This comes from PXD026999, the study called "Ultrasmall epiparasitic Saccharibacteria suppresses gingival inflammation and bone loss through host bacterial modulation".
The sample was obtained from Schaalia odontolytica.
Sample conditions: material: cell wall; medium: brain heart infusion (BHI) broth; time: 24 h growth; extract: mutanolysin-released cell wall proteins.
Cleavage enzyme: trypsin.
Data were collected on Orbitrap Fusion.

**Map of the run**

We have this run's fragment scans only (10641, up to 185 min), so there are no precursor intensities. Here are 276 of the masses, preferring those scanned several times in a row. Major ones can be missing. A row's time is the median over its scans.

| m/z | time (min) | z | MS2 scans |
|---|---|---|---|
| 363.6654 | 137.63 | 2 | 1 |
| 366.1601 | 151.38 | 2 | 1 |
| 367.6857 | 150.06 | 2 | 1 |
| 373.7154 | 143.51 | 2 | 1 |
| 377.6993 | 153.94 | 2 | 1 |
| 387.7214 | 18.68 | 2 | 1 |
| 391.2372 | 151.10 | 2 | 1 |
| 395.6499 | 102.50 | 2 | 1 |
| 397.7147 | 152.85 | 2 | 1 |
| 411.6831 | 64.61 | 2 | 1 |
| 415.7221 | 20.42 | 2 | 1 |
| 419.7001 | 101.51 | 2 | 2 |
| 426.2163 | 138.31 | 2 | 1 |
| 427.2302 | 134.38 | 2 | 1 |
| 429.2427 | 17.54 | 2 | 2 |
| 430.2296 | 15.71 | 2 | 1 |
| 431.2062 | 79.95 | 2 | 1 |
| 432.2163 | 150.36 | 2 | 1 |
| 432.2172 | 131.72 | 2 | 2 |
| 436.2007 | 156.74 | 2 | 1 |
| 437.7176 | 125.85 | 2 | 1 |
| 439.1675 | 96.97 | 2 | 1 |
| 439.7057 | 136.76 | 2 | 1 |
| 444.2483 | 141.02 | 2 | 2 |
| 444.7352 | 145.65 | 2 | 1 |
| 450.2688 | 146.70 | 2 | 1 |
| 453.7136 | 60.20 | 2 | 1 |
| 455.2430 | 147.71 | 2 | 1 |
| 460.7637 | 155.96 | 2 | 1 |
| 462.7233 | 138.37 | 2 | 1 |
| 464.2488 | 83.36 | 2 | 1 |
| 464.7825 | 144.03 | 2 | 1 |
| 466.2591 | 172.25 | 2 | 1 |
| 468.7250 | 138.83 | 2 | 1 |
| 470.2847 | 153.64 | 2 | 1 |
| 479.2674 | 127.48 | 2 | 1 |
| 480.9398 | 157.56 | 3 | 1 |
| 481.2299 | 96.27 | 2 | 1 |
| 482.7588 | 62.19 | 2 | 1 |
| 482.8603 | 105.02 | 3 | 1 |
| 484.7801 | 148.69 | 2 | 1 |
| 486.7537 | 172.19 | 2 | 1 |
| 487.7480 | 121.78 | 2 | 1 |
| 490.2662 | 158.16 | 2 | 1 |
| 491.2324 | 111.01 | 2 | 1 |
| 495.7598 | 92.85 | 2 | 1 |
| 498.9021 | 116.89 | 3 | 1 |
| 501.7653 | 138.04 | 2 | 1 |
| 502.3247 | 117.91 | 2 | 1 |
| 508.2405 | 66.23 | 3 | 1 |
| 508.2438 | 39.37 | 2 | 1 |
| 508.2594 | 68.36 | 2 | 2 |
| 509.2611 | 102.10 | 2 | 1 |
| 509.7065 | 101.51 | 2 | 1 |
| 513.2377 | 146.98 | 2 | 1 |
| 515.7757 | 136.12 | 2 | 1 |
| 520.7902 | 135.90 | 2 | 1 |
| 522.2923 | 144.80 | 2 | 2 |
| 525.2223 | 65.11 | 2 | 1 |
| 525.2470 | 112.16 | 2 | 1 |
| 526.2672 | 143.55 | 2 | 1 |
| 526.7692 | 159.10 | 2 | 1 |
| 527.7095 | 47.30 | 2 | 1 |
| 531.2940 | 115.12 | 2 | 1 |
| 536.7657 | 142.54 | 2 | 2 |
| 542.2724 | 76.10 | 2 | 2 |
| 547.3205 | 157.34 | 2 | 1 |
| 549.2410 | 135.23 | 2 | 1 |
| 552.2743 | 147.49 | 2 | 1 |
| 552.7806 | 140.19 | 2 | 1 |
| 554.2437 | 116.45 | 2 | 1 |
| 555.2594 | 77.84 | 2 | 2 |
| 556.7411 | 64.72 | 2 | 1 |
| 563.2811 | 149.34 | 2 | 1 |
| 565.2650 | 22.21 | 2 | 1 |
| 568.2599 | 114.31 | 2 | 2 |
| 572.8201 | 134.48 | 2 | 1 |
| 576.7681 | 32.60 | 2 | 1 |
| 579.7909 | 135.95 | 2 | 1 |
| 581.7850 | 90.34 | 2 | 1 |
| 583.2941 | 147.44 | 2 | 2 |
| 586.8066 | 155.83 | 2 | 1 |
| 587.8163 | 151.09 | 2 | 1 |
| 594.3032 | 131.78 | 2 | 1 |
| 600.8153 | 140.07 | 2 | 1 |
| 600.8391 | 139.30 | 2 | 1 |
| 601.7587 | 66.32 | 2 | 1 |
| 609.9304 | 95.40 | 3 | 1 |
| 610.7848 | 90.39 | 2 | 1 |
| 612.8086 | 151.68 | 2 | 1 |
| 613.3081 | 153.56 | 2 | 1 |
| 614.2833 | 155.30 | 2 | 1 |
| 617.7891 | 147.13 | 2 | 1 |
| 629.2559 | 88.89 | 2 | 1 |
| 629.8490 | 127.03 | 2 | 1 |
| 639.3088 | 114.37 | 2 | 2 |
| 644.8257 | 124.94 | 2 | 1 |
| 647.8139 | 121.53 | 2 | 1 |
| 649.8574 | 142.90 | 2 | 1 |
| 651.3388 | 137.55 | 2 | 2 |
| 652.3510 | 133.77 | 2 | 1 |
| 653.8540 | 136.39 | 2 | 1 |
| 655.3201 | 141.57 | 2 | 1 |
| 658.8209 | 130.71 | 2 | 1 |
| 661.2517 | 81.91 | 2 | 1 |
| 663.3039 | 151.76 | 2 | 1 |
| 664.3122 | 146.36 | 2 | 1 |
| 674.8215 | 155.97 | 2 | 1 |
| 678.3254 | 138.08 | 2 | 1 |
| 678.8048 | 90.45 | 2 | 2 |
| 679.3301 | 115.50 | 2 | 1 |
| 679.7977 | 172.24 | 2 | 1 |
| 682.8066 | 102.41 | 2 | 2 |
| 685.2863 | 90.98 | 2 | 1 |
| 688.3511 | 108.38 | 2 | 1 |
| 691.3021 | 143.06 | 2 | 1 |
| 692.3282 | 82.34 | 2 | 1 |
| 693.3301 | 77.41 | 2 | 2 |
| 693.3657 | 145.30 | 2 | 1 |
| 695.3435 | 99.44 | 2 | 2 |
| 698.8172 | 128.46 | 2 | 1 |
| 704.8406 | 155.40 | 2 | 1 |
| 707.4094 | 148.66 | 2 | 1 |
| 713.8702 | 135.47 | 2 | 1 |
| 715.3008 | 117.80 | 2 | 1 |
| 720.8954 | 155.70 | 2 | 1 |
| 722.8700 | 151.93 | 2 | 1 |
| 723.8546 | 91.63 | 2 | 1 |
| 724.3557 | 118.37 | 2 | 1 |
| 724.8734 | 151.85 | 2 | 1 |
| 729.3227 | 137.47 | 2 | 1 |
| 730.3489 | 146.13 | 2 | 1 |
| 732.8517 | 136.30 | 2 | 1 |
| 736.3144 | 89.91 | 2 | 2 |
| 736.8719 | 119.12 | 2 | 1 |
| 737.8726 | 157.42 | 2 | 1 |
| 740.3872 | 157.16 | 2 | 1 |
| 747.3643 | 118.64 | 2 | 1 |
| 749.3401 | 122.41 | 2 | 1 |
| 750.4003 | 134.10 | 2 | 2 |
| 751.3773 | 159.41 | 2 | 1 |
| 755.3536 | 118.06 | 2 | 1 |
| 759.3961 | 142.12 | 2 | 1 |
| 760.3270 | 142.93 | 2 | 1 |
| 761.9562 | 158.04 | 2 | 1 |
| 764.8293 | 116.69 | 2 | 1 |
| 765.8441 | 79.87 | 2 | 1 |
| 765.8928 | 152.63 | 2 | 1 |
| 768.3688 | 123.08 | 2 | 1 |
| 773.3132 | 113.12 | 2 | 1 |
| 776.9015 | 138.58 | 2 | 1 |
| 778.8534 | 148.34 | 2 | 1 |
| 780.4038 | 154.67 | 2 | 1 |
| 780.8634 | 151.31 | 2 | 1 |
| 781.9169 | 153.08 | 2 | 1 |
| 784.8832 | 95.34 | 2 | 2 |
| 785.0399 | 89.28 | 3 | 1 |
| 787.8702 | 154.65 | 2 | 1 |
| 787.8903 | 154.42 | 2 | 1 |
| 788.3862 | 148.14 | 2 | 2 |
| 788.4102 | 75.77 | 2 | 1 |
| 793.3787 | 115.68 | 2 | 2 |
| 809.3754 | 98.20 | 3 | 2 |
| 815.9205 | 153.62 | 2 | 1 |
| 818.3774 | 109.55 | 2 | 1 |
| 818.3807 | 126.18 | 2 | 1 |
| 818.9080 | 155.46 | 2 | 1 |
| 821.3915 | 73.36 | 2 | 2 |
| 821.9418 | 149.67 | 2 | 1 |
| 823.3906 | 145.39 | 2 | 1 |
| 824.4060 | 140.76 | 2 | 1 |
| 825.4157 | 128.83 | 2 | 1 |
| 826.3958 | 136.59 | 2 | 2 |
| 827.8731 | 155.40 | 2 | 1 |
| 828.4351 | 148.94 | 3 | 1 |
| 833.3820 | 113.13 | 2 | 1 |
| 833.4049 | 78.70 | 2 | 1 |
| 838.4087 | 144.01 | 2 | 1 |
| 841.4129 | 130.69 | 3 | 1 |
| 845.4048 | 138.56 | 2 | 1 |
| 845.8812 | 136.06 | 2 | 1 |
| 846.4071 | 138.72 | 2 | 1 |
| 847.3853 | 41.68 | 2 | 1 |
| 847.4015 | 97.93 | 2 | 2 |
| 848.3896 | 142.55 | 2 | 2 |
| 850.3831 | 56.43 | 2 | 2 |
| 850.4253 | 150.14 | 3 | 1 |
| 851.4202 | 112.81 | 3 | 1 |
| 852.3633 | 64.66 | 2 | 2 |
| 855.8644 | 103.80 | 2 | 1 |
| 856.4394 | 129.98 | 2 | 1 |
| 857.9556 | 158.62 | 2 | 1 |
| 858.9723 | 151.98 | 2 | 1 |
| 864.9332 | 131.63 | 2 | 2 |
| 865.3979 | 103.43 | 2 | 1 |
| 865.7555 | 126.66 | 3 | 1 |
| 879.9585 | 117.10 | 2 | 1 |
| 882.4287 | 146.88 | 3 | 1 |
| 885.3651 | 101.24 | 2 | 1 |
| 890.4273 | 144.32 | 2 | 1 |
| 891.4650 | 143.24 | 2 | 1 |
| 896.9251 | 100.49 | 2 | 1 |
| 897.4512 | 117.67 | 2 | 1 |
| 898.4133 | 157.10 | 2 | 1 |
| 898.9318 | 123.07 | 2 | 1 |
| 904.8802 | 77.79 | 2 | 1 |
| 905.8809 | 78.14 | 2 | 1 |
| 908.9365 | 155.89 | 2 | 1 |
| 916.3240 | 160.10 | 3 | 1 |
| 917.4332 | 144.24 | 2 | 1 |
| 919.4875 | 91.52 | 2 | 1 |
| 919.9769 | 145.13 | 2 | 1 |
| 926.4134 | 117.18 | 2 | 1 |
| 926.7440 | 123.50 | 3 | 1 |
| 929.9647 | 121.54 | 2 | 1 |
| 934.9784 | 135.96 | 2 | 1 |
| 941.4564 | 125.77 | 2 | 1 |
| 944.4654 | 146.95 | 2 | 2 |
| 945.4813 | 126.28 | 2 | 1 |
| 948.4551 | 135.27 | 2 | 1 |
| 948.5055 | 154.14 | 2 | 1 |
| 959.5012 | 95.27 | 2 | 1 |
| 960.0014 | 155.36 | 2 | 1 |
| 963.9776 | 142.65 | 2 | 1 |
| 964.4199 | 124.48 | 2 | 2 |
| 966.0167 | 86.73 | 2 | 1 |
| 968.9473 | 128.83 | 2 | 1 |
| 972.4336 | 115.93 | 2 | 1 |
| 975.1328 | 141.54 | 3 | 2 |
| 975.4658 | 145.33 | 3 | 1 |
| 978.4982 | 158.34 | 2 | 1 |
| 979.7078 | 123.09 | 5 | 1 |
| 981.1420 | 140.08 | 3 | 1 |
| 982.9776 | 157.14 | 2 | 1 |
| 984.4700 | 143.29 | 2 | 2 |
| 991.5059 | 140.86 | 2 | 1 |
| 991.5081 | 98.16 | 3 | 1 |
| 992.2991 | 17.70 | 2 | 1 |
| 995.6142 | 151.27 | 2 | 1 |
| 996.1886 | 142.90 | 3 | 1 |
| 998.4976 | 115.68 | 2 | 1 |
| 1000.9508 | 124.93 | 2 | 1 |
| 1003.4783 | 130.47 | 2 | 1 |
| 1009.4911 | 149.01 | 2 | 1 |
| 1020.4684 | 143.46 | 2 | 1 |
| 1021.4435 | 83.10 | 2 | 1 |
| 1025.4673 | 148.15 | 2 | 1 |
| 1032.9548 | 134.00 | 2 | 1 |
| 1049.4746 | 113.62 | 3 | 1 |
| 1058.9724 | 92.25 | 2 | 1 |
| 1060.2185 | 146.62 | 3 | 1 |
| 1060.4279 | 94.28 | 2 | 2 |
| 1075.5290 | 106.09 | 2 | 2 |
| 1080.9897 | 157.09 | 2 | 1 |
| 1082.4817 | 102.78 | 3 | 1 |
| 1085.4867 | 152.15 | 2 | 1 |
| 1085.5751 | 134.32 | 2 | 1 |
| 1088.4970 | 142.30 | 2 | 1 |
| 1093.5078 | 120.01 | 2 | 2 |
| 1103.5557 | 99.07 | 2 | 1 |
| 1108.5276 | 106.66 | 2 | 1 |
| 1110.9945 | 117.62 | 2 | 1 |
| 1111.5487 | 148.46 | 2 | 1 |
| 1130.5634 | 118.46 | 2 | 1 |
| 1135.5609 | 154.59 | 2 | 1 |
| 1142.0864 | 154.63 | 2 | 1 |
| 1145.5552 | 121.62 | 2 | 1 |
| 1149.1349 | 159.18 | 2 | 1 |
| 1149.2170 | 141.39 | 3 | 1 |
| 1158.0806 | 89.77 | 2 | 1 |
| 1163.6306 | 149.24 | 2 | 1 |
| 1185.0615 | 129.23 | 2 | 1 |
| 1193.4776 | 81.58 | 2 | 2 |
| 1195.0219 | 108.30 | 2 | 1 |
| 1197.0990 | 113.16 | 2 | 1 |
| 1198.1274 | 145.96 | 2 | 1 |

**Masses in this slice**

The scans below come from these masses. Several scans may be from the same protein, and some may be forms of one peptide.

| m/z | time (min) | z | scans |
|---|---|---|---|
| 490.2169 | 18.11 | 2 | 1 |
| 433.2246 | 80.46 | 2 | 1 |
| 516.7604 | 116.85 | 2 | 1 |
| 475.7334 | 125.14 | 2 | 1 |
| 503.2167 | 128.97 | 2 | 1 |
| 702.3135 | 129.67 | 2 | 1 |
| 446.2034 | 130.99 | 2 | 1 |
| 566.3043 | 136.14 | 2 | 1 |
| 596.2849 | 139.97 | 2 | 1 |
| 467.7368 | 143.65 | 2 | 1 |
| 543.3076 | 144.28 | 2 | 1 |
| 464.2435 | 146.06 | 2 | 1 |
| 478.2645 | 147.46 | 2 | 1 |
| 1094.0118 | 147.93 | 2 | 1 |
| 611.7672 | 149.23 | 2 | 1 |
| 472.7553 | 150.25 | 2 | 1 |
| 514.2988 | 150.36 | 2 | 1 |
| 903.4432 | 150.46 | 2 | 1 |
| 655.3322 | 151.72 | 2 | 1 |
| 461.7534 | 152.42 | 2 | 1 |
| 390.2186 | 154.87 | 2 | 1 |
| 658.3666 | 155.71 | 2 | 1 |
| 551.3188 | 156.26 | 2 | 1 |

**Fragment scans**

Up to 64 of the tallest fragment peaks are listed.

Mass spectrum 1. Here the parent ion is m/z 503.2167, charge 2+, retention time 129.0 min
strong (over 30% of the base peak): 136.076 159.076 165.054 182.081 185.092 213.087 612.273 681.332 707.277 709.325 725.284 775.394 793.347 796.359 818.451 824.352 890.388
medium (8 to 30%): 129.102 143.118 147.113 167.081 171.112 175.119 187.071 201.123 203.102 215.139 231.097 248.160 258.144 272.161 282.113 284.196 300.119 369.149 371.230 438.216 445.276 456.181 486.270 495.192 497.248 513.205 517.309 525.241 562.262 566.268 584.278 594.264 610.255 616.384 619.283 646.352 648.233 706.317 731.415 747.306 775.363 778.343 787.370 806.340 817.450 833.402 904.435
Assignment: DPSSGHSGVY 99%
Source protein: Pyruvate, phosphate dikinase (APY09_03995, A0A0V8RZS2)
Fragment matches: 182.081 y1, 562.262 y5, 619.283 y6, 706.317 y7, 793.347 y8, 213.087 b2, 300.119 b3, 725.284 b8, 824.352 b9, 707.277 b8-H2O, 806.340 b9-H2O, 185.092 a2, 796.359 a9, 369.149 internal SSGH, 136.076 imm. Y

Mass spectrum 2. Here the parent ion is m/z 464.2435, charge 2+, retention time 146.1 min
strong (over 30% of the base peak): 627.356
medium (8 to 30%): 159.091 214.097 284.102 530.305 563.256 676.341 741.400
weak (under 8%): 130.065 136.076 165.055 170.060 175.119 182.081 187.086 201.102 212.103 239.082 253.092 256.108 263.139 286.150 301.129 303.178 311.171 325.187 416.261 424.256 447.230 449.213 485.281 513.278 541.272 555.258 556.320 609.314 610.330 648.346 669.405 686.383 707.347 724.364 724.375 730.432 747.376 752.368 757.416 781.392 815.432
Assignment: WNPNIQR 99%
Source protein: Large ribosomal subunit protein bL28 (rpmB, A0A6N2U2U2)
Fragment matches: 175.119 y1, 303.178 y2, 416.261 y3, 530.305 y4, 627.356 y5, 741.400 y6, 301.129 b2, 286.150 y2-NH3, 513.278 y4-NH3, 610.330 y5-NH3, 724.375 y6-NH3, 284.102 b2-NH3, 212.103 internal NP, 325.187 internal PNI, 159.091 imm. W

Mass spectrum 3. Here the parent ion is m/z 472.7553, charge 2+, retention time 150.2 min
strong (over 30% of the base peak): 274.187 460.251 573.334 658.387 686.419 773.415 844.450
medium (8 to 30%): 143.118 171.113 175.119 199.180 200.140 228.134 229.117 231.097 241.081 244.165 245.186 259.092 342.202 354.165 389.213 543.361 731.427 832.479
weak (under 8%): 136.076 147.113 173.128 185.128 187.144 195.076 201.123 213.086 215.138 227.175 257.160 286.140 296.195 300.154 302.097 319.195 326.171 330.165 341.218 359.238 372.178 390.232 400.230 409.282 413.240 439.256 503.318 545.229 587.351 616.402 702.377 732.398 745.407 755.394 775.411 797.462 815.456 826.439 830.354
Assignment: EELIADVR 99%
Source protein: Phosphoribosylformylglycinamidine synthase subunit PurL (purL, A0A0V8RYE0)
Fragment matches: 175.119 y1, 274.187 y2, 389.213 y3, 460.251 y4, 573.334 y5, 686.419 y6, 815.456 y7, 259.092 b2, 372.178 b3, 257.160 y2-NH3, 241.081 b2-H2O, 354.165 b3-H2O, 231.097 a2, 185.128 internal IA, 199.180 internal LI-CO, 227.175 internal LI, 286.140 internal ADV, 300.154 internal IAD, 413.240 internal LIAD

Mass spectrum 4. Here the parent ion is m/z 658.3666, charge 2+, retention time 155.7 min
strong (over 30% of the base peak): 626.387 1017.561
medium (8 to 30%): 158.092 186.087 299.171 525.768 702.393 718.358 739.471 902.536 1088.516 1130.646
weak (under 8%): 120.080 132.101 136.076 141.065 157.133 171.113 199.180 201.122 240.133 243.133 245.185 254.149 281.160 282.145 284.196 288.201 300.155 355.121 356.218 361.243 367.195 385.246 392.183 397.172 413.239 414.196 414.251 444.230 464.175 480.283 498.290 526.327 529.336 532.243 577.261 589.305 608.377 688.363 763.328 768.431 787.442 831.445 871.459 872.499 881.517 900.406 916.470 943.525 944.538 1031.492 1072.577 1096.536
Assignment: NAIDYLPPATLK 99%
Source protein: Flavin reductase (APY09_04840, A0A0V8RRS2)
Fragment matches: 361.243 y3, 529.336 y5, 626.387 y6, 739.471 y7, 902.536 y8, 1017.561 y9, 1130.646 y10, 186.087 b2, 299.171 b3, 414.196 b4, 577.261 b5, 608.377 y6-H2O, 281.160 b3-H2O, 282.145 b3-NH3, 397.172 b4-NH3, 158.092 a2, 300.155 internal AID, 367.195 internal PPAT, 392.183 internal IDY, 480.283 internal PPATL, 136.076 imm. Y

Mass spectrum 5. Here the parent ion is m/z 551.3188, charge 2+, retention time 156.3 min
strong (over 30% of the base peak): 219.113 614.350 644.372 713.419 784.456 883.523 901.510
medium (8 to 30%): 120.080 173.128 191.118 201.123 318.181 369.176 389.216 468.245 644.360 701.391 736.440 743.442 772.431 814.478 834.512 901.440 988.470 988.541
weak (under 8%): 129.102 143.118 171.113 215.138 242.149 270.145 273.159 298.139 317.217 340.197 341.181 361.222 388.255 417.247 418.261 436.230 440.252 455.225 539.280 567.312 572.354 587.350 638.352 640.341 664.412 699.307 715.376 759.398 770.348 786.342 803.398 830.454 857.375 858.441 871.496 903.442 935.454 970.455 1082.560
Assignment: AFVAVPEAAVK 99%
Source protein: Phosphoribosylformylglycinamidine synthase subunit PurL (purL, A0A0V8RYE0)
Fragment matches: 317.217 y3, 388.255 y4, 614.350 y6, 713.419 y7, 784.456 y8, 883.523 y9, 219.113 b2, 318.181 b3, 389.216 b4, 129.102 y1-H2O, 191.118 a2, 361.222 a4, 143.118 internal VA-CO, 171.113 internal VA, 242.149 internal AAV, 298.139 internal PEA, 369.176 internal PEAA, 417.247 internal FVAV, 468.245 internal PEAAV, 120.080 imm. F

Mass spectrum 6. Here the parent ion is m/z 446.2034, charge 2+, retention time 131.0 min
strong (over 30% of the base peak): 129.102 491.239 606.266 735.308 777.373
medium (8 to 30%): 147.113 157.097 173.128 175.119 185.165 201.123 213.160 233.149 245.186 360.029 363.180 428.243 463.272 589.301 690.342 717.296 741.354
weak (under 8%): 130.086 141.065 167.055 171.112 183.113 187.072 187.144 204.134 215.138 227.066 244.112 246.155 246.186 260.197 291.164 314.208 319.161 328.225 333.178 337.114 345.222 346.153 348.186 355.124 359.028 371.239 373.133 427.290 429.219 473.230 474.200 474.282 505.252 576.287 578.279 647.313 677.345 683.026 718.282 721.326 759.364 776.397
Assignment: GVEDQMGR 85% or something unlisted 15%
Source protein: Pyruvate, phosphate dikinase (APY09_03995, A0A0V8RZS2)
Fragment matches: 175.119 y1, 363.180 y3, 491.239 y4, 606.266 y5, 735.308 y6, 157.097 b2, 346.153 y3-NH3, 473.230 y4-H2O, 718.282 y6-NH3, 129.102 a2, 355.124 internal EDQ-H2O, 373.133 internal EDQ

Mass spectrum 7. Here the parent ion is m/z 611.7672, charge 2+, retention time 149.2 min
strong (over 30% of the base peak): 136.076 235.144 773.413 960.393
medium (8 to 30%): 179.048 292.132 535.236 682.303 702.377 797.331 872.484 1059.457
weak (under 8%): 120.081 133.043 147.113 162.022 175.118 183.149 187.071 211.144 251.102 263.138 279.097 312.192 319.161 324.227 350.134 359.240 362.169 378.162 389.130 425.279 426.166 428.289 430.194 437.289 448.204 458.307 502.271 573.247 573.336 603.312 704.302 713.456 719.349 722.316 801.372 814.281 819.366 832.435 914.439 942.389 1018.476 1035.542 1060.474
Assignment: YVYDFSEGDK 99%
Source protein: Pyruvate, phosphate dikinase (APY09_03995, A0A0V8RZS2)
Fragment matches: 147.113 y1, 319.161 y3, 448.204 y4, 535.236 y5, 682.303 y6, 797.331 y7, 960.393 y8, 1059.457 y9, 263.138 b2, 430.194 y4-H2O, 942.389 y8-H2O, 235.144 a2, 187.071 internal EG, 251.102 internal YD-CO, 279.097 internal YD, 350.134 internal DFS, 378.162 internal VYD, 389.130 internal SEGD, 426.166 internal YDF, 120.081 imm. F, 136.076 imm. Y

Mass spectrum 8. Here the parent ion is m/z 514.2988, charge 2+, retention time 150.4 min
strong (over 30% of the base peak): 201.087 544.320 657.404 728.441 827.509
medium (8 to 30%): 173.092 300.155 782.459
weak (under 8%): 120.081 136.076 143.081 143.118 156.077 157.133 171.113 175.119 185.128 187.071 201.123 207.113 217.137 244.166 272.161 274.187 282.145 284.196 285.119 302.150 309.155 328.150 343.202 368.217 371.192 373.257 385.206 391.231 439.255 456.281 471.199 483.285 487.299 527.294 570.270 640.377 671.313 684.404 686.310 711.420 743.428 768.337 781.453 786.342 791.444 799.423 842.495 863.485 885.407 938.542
Assignment: AEVALGNVVR 99%
Source protein: Phosphoribosylformylglycinamidine synthase subunit PurL (purL, A0A0V8RYE0)
Fragment matches: 175.119 y1, 274.187 y2, 373.257 y3, 487.299 y4, 544.320 y5, 657.404 y6, 728.441 y7, 827.509 y8, 201.087 b2, 300.155 b3, 371.192 b4, 527.294 y5-NH3, 640.377 y6-NH3, 711.420 y7-NH3, 938.542 y9-H2O, 282.145 b3-H2O, 173.092 a2, 272.161 a3, 143.118 internal VA-CO, 157.133 internal AL-CO, 171.113 internal VA, 185.128 internal AL, 284.196 internal VAL

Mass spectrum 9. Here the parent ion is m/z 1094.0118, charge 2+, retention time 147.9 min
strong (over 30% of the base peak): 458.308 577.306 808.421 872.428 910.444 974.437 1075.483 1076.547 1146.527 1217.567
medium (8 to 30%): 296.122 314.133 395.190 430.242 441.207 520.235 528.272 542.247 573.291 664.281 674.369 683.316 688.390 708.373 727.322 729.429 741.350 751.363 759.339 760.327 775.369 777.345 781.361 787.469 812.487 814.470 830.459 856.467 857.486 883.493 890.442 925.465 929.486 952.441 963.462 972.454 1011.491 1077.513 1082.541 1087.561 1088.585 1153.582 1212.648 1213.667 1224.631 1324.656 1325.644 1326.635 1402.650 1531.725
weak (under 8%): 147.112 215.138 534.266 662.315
Assignment: ELPDTVENAAATPGQDM[+15.9949]PWK at M+1 90%
Source protein: Phosphoribosylformylglycinamidine synthase subunit PurL (purL, A0A0V8RYE0)
Fragment matches: 147.112 y1, 430.242 y3, 974.437 y8, 1075.483 y9, 1146.527 y10, 1217.567 y11, 1402.650 y13, 972.454 y18++, 910.444 y8-CH4SO, 1011.491 y9-CH4SO, 952.441 b9-NH3, 215.138 a2, 296.122 internal PDT-H2O, 314.133 internal PDT, 542.247 internal PDTVE

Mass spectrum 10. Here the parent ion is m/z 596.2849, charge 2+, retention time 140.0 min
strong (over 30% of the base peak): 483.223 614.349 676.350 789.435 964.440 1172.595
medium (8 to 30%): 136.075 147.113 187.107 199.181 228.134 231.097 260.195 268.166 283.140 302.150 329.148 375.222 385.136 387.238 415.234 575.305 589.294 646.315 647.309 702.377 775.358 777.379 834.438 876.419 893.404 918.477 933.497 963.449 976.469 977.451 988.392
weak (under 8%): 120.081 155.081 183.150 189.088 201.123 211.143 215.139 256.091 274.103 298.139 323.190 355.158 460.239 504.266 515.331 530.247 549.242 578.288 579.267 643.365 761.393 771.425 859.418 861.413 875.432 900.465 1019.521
Assignment: GDTELTAEDLK 90%
Source protein: Pyruvate, phosphate dikinase (APY09_03995, A0A0V8RZS2)
Fragment matches: 147.113 y1, 260.195 y2, 375.222 y3, 504.266 y4, 575.305 y5, 676.350 y6, 789.435 y7, 918.477 y8, 1019.521 y9, 274.103 b3, 771.425 y7-H2O, 900.465 y8-H2O, 256.091 b3-H2O, 385.136 b4-H2O

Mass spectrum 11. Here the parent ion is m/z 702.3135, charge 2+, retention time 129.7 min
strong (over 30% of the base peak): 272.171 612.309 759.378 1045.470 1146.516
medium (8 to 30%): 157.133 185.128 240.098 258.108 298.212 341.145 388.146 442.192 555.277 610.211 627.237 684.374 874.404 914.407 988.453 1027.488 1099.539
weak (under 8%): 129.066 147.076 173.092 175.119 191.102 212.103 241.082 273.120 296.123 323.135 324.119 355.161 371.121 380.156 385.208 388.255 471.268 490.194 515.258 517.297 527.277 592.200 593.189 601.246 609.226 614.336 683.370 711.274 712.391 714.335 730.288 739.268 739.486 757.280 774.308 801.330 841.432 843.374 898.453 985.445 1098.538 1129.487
Assignment: EQTGNDFPQDPR 99%
Source protein: Pyruvate, phosphate dikinase (APY09_03995, A0A0V8RZS2)
Fragment matches: 175.119 y1, 272.171 y2, 515.258 y4, 612.309 y5, 759.378 y6, 874.404 y7, 988.453 y8, 1045.470 y9, 1146.516 y10, 258.108 b2, 1129.487 y10-NH3, 240.098 b2-H2O, 241.082 b2-NH3, 341.145 b3-H2O, 627.237 b6-H2O, 774.308 b7-H2O, 273.120 internal TGN, 388.146 internal TGND

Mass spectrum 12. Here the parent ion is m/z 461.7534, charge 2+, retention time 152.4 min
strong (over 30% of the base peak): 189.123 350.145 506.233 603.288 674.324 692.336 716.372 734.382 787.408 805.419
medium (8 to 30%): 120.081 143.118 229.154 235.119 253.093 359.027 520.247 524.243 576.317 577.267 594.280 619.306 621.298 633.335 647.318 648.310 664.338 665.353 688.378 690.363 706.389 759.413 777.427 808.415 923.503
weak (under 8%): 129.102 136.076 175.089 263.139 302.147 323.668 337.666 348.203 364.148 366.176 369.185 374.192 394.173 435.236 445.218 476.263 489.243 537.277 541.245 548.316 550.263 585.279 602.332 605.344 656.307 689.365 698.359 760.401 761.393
Assignment: IPHDLGTAV 98%
Source protein: Pyruvate, phosphate dikinase (APY09_03995, A0A0V8RZS2)
Fragment matches: 189.123 y2, 348.203 b3, 576.317 b5, 633.335 b6, 734.382 b7, 805.419 b8, 445.218 b4-H2O, 716.372 b7-H2O, 787.408 b8-H2O, 548.316 a5, 605.344 a6, 706.389 a7, 777.427 a8, 350.145 internal PHD, 366.176 internal HDL, 520.247 internal PHDLG, 621.298 internal PHDLGT

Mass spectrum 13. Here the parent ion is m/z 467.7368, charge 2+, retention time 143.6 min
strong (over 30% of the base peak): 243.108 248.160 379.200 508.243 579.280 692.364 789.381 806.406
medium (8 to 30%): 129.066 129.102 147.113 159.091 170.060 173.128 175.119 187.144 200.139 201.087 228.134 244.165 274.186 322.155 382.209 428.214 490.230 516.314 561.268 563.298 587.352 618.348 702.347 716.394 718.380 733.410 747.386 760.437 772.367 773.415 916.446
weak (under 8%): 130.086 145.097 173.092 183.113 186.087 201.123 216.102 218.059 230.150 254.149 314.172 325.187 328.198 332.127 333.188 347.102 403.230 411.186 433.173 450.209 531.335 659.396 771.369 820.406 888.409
Assignment: GANLAEMTK 99%
Source protein: Pyruvate, phosphate dikinase (APY09_03995, A0A0V8RZS2)
Fragment matches: 147.113 y1, 248.160 y2, 379.200 y3, 508.243 y4, 579.280 y5, 692.364 y6, 806.406 y7, 129.066 b2, 243.108 b3, 129.102 y1-H2O, 130.086 y1-NH3, 230.150 y2-H2O, 490.230 y4-H2O, 561.268 y5-H2O, 789.381 y7-NH3, 173.092 internal AE-CO, 186.087 internal AN, 200.139 internal NL-CO, 201.087 internal AE, 228.134 internal NL, 314.172 internal LAE, 332.127 internal AEM, 428.214 internal NLAE, 433.173 internal AEMT

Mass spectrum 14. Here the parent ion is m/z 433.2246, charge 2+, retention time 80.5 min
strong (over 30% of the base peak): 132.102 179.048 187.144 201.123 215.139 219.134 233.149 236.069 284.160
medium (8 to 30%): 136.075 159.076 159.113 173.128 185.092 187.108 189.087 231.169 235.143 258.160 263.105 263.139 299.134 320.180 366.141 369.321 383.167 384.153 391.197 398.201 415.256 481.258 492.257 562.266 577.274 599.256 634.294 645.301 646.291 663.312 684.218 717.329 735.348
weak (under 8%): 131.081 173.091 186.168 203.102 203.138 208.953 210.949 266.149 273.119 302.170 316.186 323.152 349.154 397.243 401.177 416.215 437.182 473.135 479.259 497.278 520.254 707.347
Assignment: YVQGNTAL 55% or something unlisted 45%
Source protein: Phosphoribosylformylglycinamidine synthase subunit PurL (purL, A0A0V8RYE0), if the peptide is right
Fragment matches: 132.102 y1, 203.138 y2, 263.139 b2, 391.197 b3, 562.266 b5, 663.312 b6, 645.301 b6-H2O, 235.143 a2, 136.075 imm. Y

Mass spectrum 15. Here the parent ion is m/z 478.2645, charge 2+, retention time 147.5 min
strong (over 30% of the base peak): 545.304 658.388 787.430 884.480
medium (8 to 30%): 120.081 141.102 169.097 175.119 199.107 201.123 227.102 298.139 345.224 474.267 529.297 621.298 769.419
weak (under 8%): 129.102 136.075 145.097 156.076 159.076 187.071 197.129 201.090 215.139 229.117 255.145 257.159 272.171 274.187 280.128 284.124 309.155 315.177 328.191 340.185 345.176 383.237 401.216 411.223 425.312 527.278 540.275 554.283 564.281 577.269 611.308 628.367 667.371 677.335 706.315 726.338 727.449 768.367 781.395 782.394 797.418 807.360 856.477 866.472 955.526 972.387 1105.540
Assignment: APELAEAVR 99%
Source protein: Flavin reductase (APY09_04840, A0A0V8RRS2)
Fragment matches: 175.119 y1, 274.187 y2, 345.224 y3, 474.267 y4, 545.304 y5, 658.388 y6, 787.430 y7, 884.480 y8, 169.097 b2, 298.139 b3, 411.223 b4, 611.308 b6, 257.159 y2-NH3, 769.419 y7-H2O, 866.472 y8-H2O, 280.128 b3-H2O, 141.102 a2, 955.526 precursor, 199.107 internal PE-CO, 227.102 internal PE, 340.185 internal PEL

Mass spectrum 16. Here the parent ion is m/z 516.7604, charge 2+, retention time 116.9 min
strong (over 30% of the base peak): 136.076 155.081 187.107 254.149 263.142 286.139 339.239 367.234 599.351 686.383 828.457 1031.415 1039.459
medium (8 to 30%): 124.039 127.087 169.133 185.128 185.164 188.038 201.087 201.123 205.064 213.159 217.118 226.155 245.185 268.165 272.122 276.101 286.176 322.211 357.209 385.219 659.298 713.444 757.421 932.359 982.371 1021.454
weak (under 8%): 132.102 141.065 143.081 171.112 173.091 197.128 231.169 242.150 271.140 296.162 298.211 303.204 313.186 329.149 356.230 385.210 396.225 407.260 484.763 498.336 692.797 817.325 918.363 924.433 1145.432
Assignment: GM[+15.9949]AASPGAAVGK 90%
Source protein: Pyruvate, phosphate dikinase (APY09_03995, A0A0V8RZS2)
Fragment matches: 303.204 y3, 599.351 y7, 686.383 y8, 757.421 y9, 828.457 y10, 205.064 b2, 276.101 b3, 187.107 y2-NH3, 286.176 y3-NH3, 356.230 y4-H2O, 357.209 y4-NH3, 141.065 b2-CH4SO, 484.763 precursor-CH4SO++, 242.150 internal AAV, 396.225 internal PGAAV

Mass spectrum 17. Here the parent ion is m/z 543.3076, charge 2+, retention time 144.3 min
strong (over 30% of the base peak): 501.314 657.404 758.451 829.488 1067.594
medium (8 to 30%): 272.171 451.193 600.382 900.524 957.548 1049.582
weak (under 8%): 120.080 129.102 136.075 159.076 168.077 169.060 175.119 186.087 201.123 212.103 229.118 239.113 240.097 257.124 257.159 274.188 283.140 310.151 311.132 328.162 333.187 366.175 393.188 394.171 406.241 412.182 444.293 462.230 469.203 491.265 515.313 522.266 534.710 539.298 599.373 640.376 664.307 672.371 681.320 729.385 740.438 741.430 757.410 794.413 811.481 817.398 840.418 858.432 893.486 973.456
Assignment: QGAATGVGGIVR 99%
Source protein: Phosphoribosylformylglycinamidine synthase subunit PurL (purL, A0A0V8RYE0)
Fragment matches: 175.119 y1, 274.188 y2, 444.293 y4, 501.314 y5, 600.382 y6, 657.404 y7, 758.451 y8, 829.488 y9, 900.524 y10, 957.548 y11, 186.087 b2, 257.124 b3, 328.162 b4, 257.159 y2-NH3, 640.376 y7-NH3, 740.438 y8-H2O, 741.430 y8-NH3, 811.481 y9-H2O, 406.241 y9-H2O++, 168.077 b2-H2O, 169.060 b2-NH3, 239.113 b3-H2O, 240.097 b3-NH3, 310.151 b4-H2O, 311.132 b4-NH3, 412.182 b5-NH3, 469.203 b6-NH3, 794.413 b10-H2O, 893.486 b11-H2O, 159.076 internal TG

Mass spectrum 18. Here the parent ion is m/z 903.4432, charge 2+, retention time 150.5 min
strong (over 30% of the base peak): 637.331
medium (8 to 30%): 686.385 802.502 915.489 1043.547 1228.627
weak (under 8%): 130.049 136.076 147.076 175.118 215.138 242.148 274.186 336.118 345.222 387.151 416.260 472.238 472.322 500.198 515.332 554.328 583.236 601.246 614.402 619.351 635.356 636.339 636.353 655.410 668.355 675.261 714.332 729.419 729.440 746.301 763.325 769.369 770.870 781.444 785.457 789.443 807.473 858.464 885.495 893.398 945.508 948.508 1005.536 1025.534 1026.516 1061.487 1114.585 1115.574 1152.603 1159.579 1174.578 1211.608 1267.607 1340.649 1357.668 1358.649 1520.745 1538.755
Assignment: GDYLENAQGEDVVAGIR 90%
Source protein: Pyruvate, phosphate dikinase (APY09_03995, A0A0V8RZS2)
Fragment matches: 175.118 y1, 345.222 y3, 416.260 y4, 515.332 y5, 614.402 y6, 729.419 y7, 858.464 y8, 915.489 y9, 1043.547 y10, 1114.585 y11, 1228.627 y12, 1357.668 y13, 336.118 b3, 763.325 b7, 1025.534 y10-H2O, 1026.516 y10-NH3, 1211.608 y12-NH3, 1340.649 y13-NH3, 675.261 b6-NH3, 746.301 b7-NH3, 242.148 internal AGI, 136.076 imm. Y

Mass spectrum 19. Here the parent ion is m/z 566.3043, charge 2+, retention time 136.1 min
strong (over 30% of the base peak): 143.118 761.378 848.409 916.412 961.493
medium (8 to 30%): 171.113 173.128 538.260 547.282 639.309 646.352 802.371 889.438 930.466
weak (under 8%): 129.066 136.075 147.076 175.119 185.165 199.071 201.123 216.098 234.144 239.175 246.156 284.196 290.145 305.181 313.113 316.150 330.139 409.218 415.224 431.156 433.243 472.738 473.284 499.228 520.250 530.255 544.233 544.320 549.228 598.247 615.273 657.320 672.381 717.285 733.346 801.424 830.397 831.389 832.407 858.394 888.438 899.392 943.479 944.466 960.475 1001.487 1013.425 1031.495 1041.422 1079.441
Assignment: AVLSDVNQASK 99%
Source protein: Phosphoribosylformylglycinamidine synthase subunit PurL (purL, A0A0V8RYE0)
Fragment matches: 234.144 y2, 305.181 y3, 433.243 y4, 547.282 y5, 646.352 y6, 761.378 y7, 848.409 y8, 961.493 y9, 171.113 b2, 284.196 b3, 530.255 y5-NH3, 830.397 y8-H2O, 831.389 y8-NH3, 943.479 y9-H2O, 944.466 y9-NH3, 472.738 y9-NH3++, 143.118 a2, 173.128 internal LS-CO, 201.123 internal LS, 316.150 internal LSD

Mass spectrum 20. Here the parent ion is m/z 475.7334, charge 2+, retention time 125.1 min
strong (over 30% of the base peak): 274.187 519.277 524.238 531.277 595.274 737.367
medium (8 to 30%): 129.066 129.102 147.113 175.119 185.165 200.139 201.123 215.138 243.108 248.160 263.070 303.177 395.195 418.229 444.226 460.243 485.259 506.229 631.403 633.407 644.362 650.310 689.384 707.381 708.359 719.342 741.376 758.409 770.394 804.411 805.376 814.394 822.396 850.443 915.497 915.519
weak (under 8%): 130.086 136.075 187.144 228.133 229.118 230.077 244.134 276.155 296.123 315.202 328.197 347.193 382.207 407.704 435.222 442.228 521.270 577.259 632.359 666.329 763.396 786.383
Relative to scan 13, the neutral mass is about 15.99 Da heavier. Recurring here: scan 13's b2, b3, y1 and y2. Shifted by that mass: scan 13's y3 to 395.195, y4 to 524.238, y5 to 595.274, y6 to 708.359, y7 to 822.396.
Assignment: GANLAEM[+15.9949]TK 99%
Source protein: Pyruvate, phosphate dikinase (APY09_03995, A0A0V8RZS2)
Fragment matches: 147.113 y1, 248.160 y2, 395.195 y3, 524.238 y4, 595.274 y5, 708.359 y6, 822.396 y7, 129.066 b2, 243.108 b3, 129.102 y1-H2O, 130.086 y1-NH3, 460.243 y4-CH4SO, 506.229 y4-H2O, 531.277 y5-CH4SO, 577.259 y5-H2O, 644.362 y6-CH4SO, 805.376 y7-NH3

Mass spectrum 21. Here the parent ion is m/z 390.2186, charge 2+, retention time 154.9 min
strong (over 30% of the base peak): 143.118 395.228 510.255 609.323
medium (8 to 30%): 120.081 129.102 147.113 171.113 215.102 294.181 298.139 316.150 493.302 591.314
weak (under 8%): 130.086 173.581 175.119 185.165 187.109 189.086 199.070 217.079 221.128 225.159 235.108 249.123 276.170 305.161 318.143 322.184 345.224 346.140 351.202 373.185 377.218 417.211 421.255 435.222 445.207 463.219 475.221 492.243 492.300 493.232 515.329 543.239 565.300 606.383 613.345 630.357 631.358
Assignment: GLVDTFK 99%
Source protein: Pyruvate, phosphate dikinase (APY09_03995, A0A0V8RZS2)
Fragment matches: 147.113 y1, 294.181 y2, 395.228 y3, 510.255 y4, 609.323 y5, 171.113 b2, 129.102 y1-H2O, 130.086 y1-NH3, 276.170 y2-H2O, 377.218 y3-H2O, 492.243 y4-H2O, 493.232 y4-NH3, 591.314 y5-H2O, 143.118 a2, 187.109 internal VD-CO, 189.086 internal DT-CO, 199.070 internal DT-H2O, 215.102 internal VD, 217.079 internal DT, 221.128 internal TF-CO, 249.123 internal TF, 298.139 internal VDT-H2O, 316.150 internal VDT, 463.219 internal VDTF, 120.081 imm. F

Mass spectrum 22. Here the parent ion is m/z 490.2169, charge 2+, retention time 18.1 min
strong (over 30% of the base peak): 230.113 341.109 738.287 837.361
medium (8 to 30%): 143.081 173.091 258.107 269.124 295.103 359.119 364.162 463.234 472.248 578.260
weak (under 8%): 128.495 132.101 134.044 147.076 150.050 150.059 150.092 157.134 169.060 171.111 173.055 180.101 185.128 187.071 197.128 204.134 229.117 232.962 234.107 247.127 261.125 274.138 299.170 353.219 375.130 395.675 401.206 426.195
Assignment: AAVC[+57.0215]DVC[+57.0215]GK 90%
Source protein: Large ribosomal subunit protein bL28 (rpmB, A0A6N2U2U2)
Fragment matches: 204.134 y2, 364.162 y3, 463.234 y4, 578.260 y5, 738.287 y6, 837.361 y7, 143.081 b2, 171.111 internal AV, 375.130 internal VC[+57.0215]D

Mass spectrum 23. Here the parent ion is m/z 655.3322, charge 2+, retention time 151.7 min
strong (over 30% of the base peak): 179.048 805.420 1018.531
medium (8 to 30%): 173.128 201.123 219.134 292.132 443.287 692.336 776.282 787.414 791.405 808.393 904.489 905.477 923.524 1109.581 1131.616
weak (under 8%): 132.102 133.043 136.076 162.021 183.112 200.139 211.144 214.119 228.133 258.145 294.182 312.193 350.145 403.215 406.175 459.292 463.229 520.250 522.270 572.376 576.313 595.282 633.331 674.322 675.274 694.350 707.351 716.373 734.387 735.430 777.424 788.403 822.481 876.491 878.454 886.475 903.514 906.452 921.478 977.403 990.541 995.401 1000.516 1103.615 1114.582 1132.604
Relative to scan 12, the neutral mass is about 387.16 Da heavier. Recurring here: that scan's b5, b6, b7 and b8.
Assignment: IPHDLGTAVNIC[+57.0215] 99%
Source protein: Pyruvate, phosphate dikinase (APY09_03995, A0A0V8RZS2)
Fragment matches: 179.048 y1, 292.132 y2, 406.175 y3, 211.144 b2, 463.229 b4, 576.313 b5, 633.331 b6, 734.387 b7, 805.420 b8, 403.215 b8++, 904.489 b9, 1018.531 b10, 1131.616 b11, 716.373 b7-H2O, 787.414 b8-H2O, 886.475 b9-H2O, 1000.516 b10-H2O, 1114.582 b11-NH3, 777.424 a8, 876.491 a9, 990.541 a10, 1103.615 a11, 200.139 internal NI-CO, 214.119 internal VN, 228.133 internal NI, 350.145 internal PHD, 520.250 internal PHDLG, 133.043 imm. C(cam)

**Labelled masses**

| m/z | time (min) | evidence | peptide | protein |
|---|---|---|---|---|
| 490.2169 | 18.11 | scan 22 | AAVC[+57.0215]DVC[+57.0215]GK | rpmB |
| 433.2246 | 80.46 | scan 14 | YVQGNTAL (uncertain) | purL, if the peptide is right |
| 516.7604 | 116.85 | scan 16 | GM[+15.9949]AASPGAAVGK | Pyruvate, phosphate dikinase (A0A0V8RZS2) |
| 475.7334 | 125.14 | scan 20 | GANLAEM[+15.9949]TK | Pyruvate, phosphate dikinase (A0A0V8RZS2) |
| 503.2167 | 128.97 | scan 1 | DPSSGHSGVY | Pyruvate, phosphate dikinase (A0A0V8RZS2) |
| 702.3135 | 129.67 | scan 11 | EQTGNDFPQDPR | Pyruvate, phosphate dikinase (A0A0V8RZS2) |
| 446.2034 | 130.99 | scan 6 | GVEDQMGR | Pyruvate, phosphate dikinase (A0A0V8RZS2) |
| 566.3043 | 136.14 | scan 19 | AVLSDVNQASK | purL |
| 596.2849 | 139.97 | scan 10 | GDTELTAEDLK | Pyruvate, phosphate dikinase (A0A0V8RZS2) |
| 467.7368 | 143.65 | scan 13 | GANLAEMTK | Pyruvate, phosphate dikinase (A0A0V8RZS2) |
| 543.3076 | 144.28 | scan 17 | QGAATGVGGIVR | purL |
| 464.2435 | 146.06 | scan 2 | WNPNIQR | rpmB |
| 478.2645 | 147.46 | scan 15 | APELAEAVR | Flavin reductase (A0A0V8RRS2) |
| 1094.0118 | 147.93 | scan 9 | ELPDTVENAAATPGQDM[+15.9949]PWK at M+1 | purL |
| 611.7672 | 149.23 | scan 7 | YVYDFSEGDK | Pyruvate, phosphate dikinase (A0A0V8RZS2) |
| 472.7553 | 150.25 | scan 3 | EELIADVR | purL |
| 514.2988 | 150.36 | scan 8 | AEVALGNVVR | purL |
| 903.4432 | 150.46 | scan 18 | GDYLENAQGEDVVAGIR | Pyruvate, phosphate dikinase (A0A0V8RZS2) |
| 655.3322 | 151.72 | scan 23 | IPHDLGTAVNIC[+57.0215] | Pyruvate, phosphate dikinase (A0A0V8RZS2) |
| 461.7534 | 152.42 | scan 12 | IPHDLGTAV | Pyruvate, phosphate dikinase (A0A0V8RZS2) |
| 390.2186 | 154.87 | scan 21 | GLVDTFK | Pyruvate, phosphate dikinase (A0A0V8RZS2) |
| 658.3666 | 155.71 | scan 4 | NAIDYLPPATLK | Flavin reductase (A0A0V8RRS2) |
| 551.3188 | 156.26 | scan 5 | AFVAVPEAAVK | purL |

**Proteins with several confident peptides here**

- Scans 1, 6, 7, 10, 11, 12, 13, 16, 18, 20, 21 and 23: 11 peptides of Pyruvate, phosphate dikinase (APY09_03995, A0A0V8RZS2). These scans cover residues 4-13, 23-31, 70-77, 166-183, 188-199, 227-238, 258-284 and 391-402 of its 905 residues.
- Scans 2 and 22: 2 peptides of Large ribosomal subunit protein bL28 (rpmB, A0A6N2U2U2). These scans cover residues 2-10 and 29-35 of its 63 residues.
- Scans 3, 5, 8, 9, 17 and 19: 6 peptides of Phosphoribosylformylglycinamidine synthase subunit PurL (purL, A0A0V8RYE0). These scans cover residues 8-27, 124-135, 424-442, 640-649 and 716-726 of its 785 residues. Scan 14 may belong here too.
- Scans 4 and 15: 2 peptides of Flavin reductase (APY09_04840, A0A0V8RRS2). These scans cover residues 59-67 and 95-106 of its 174 residues.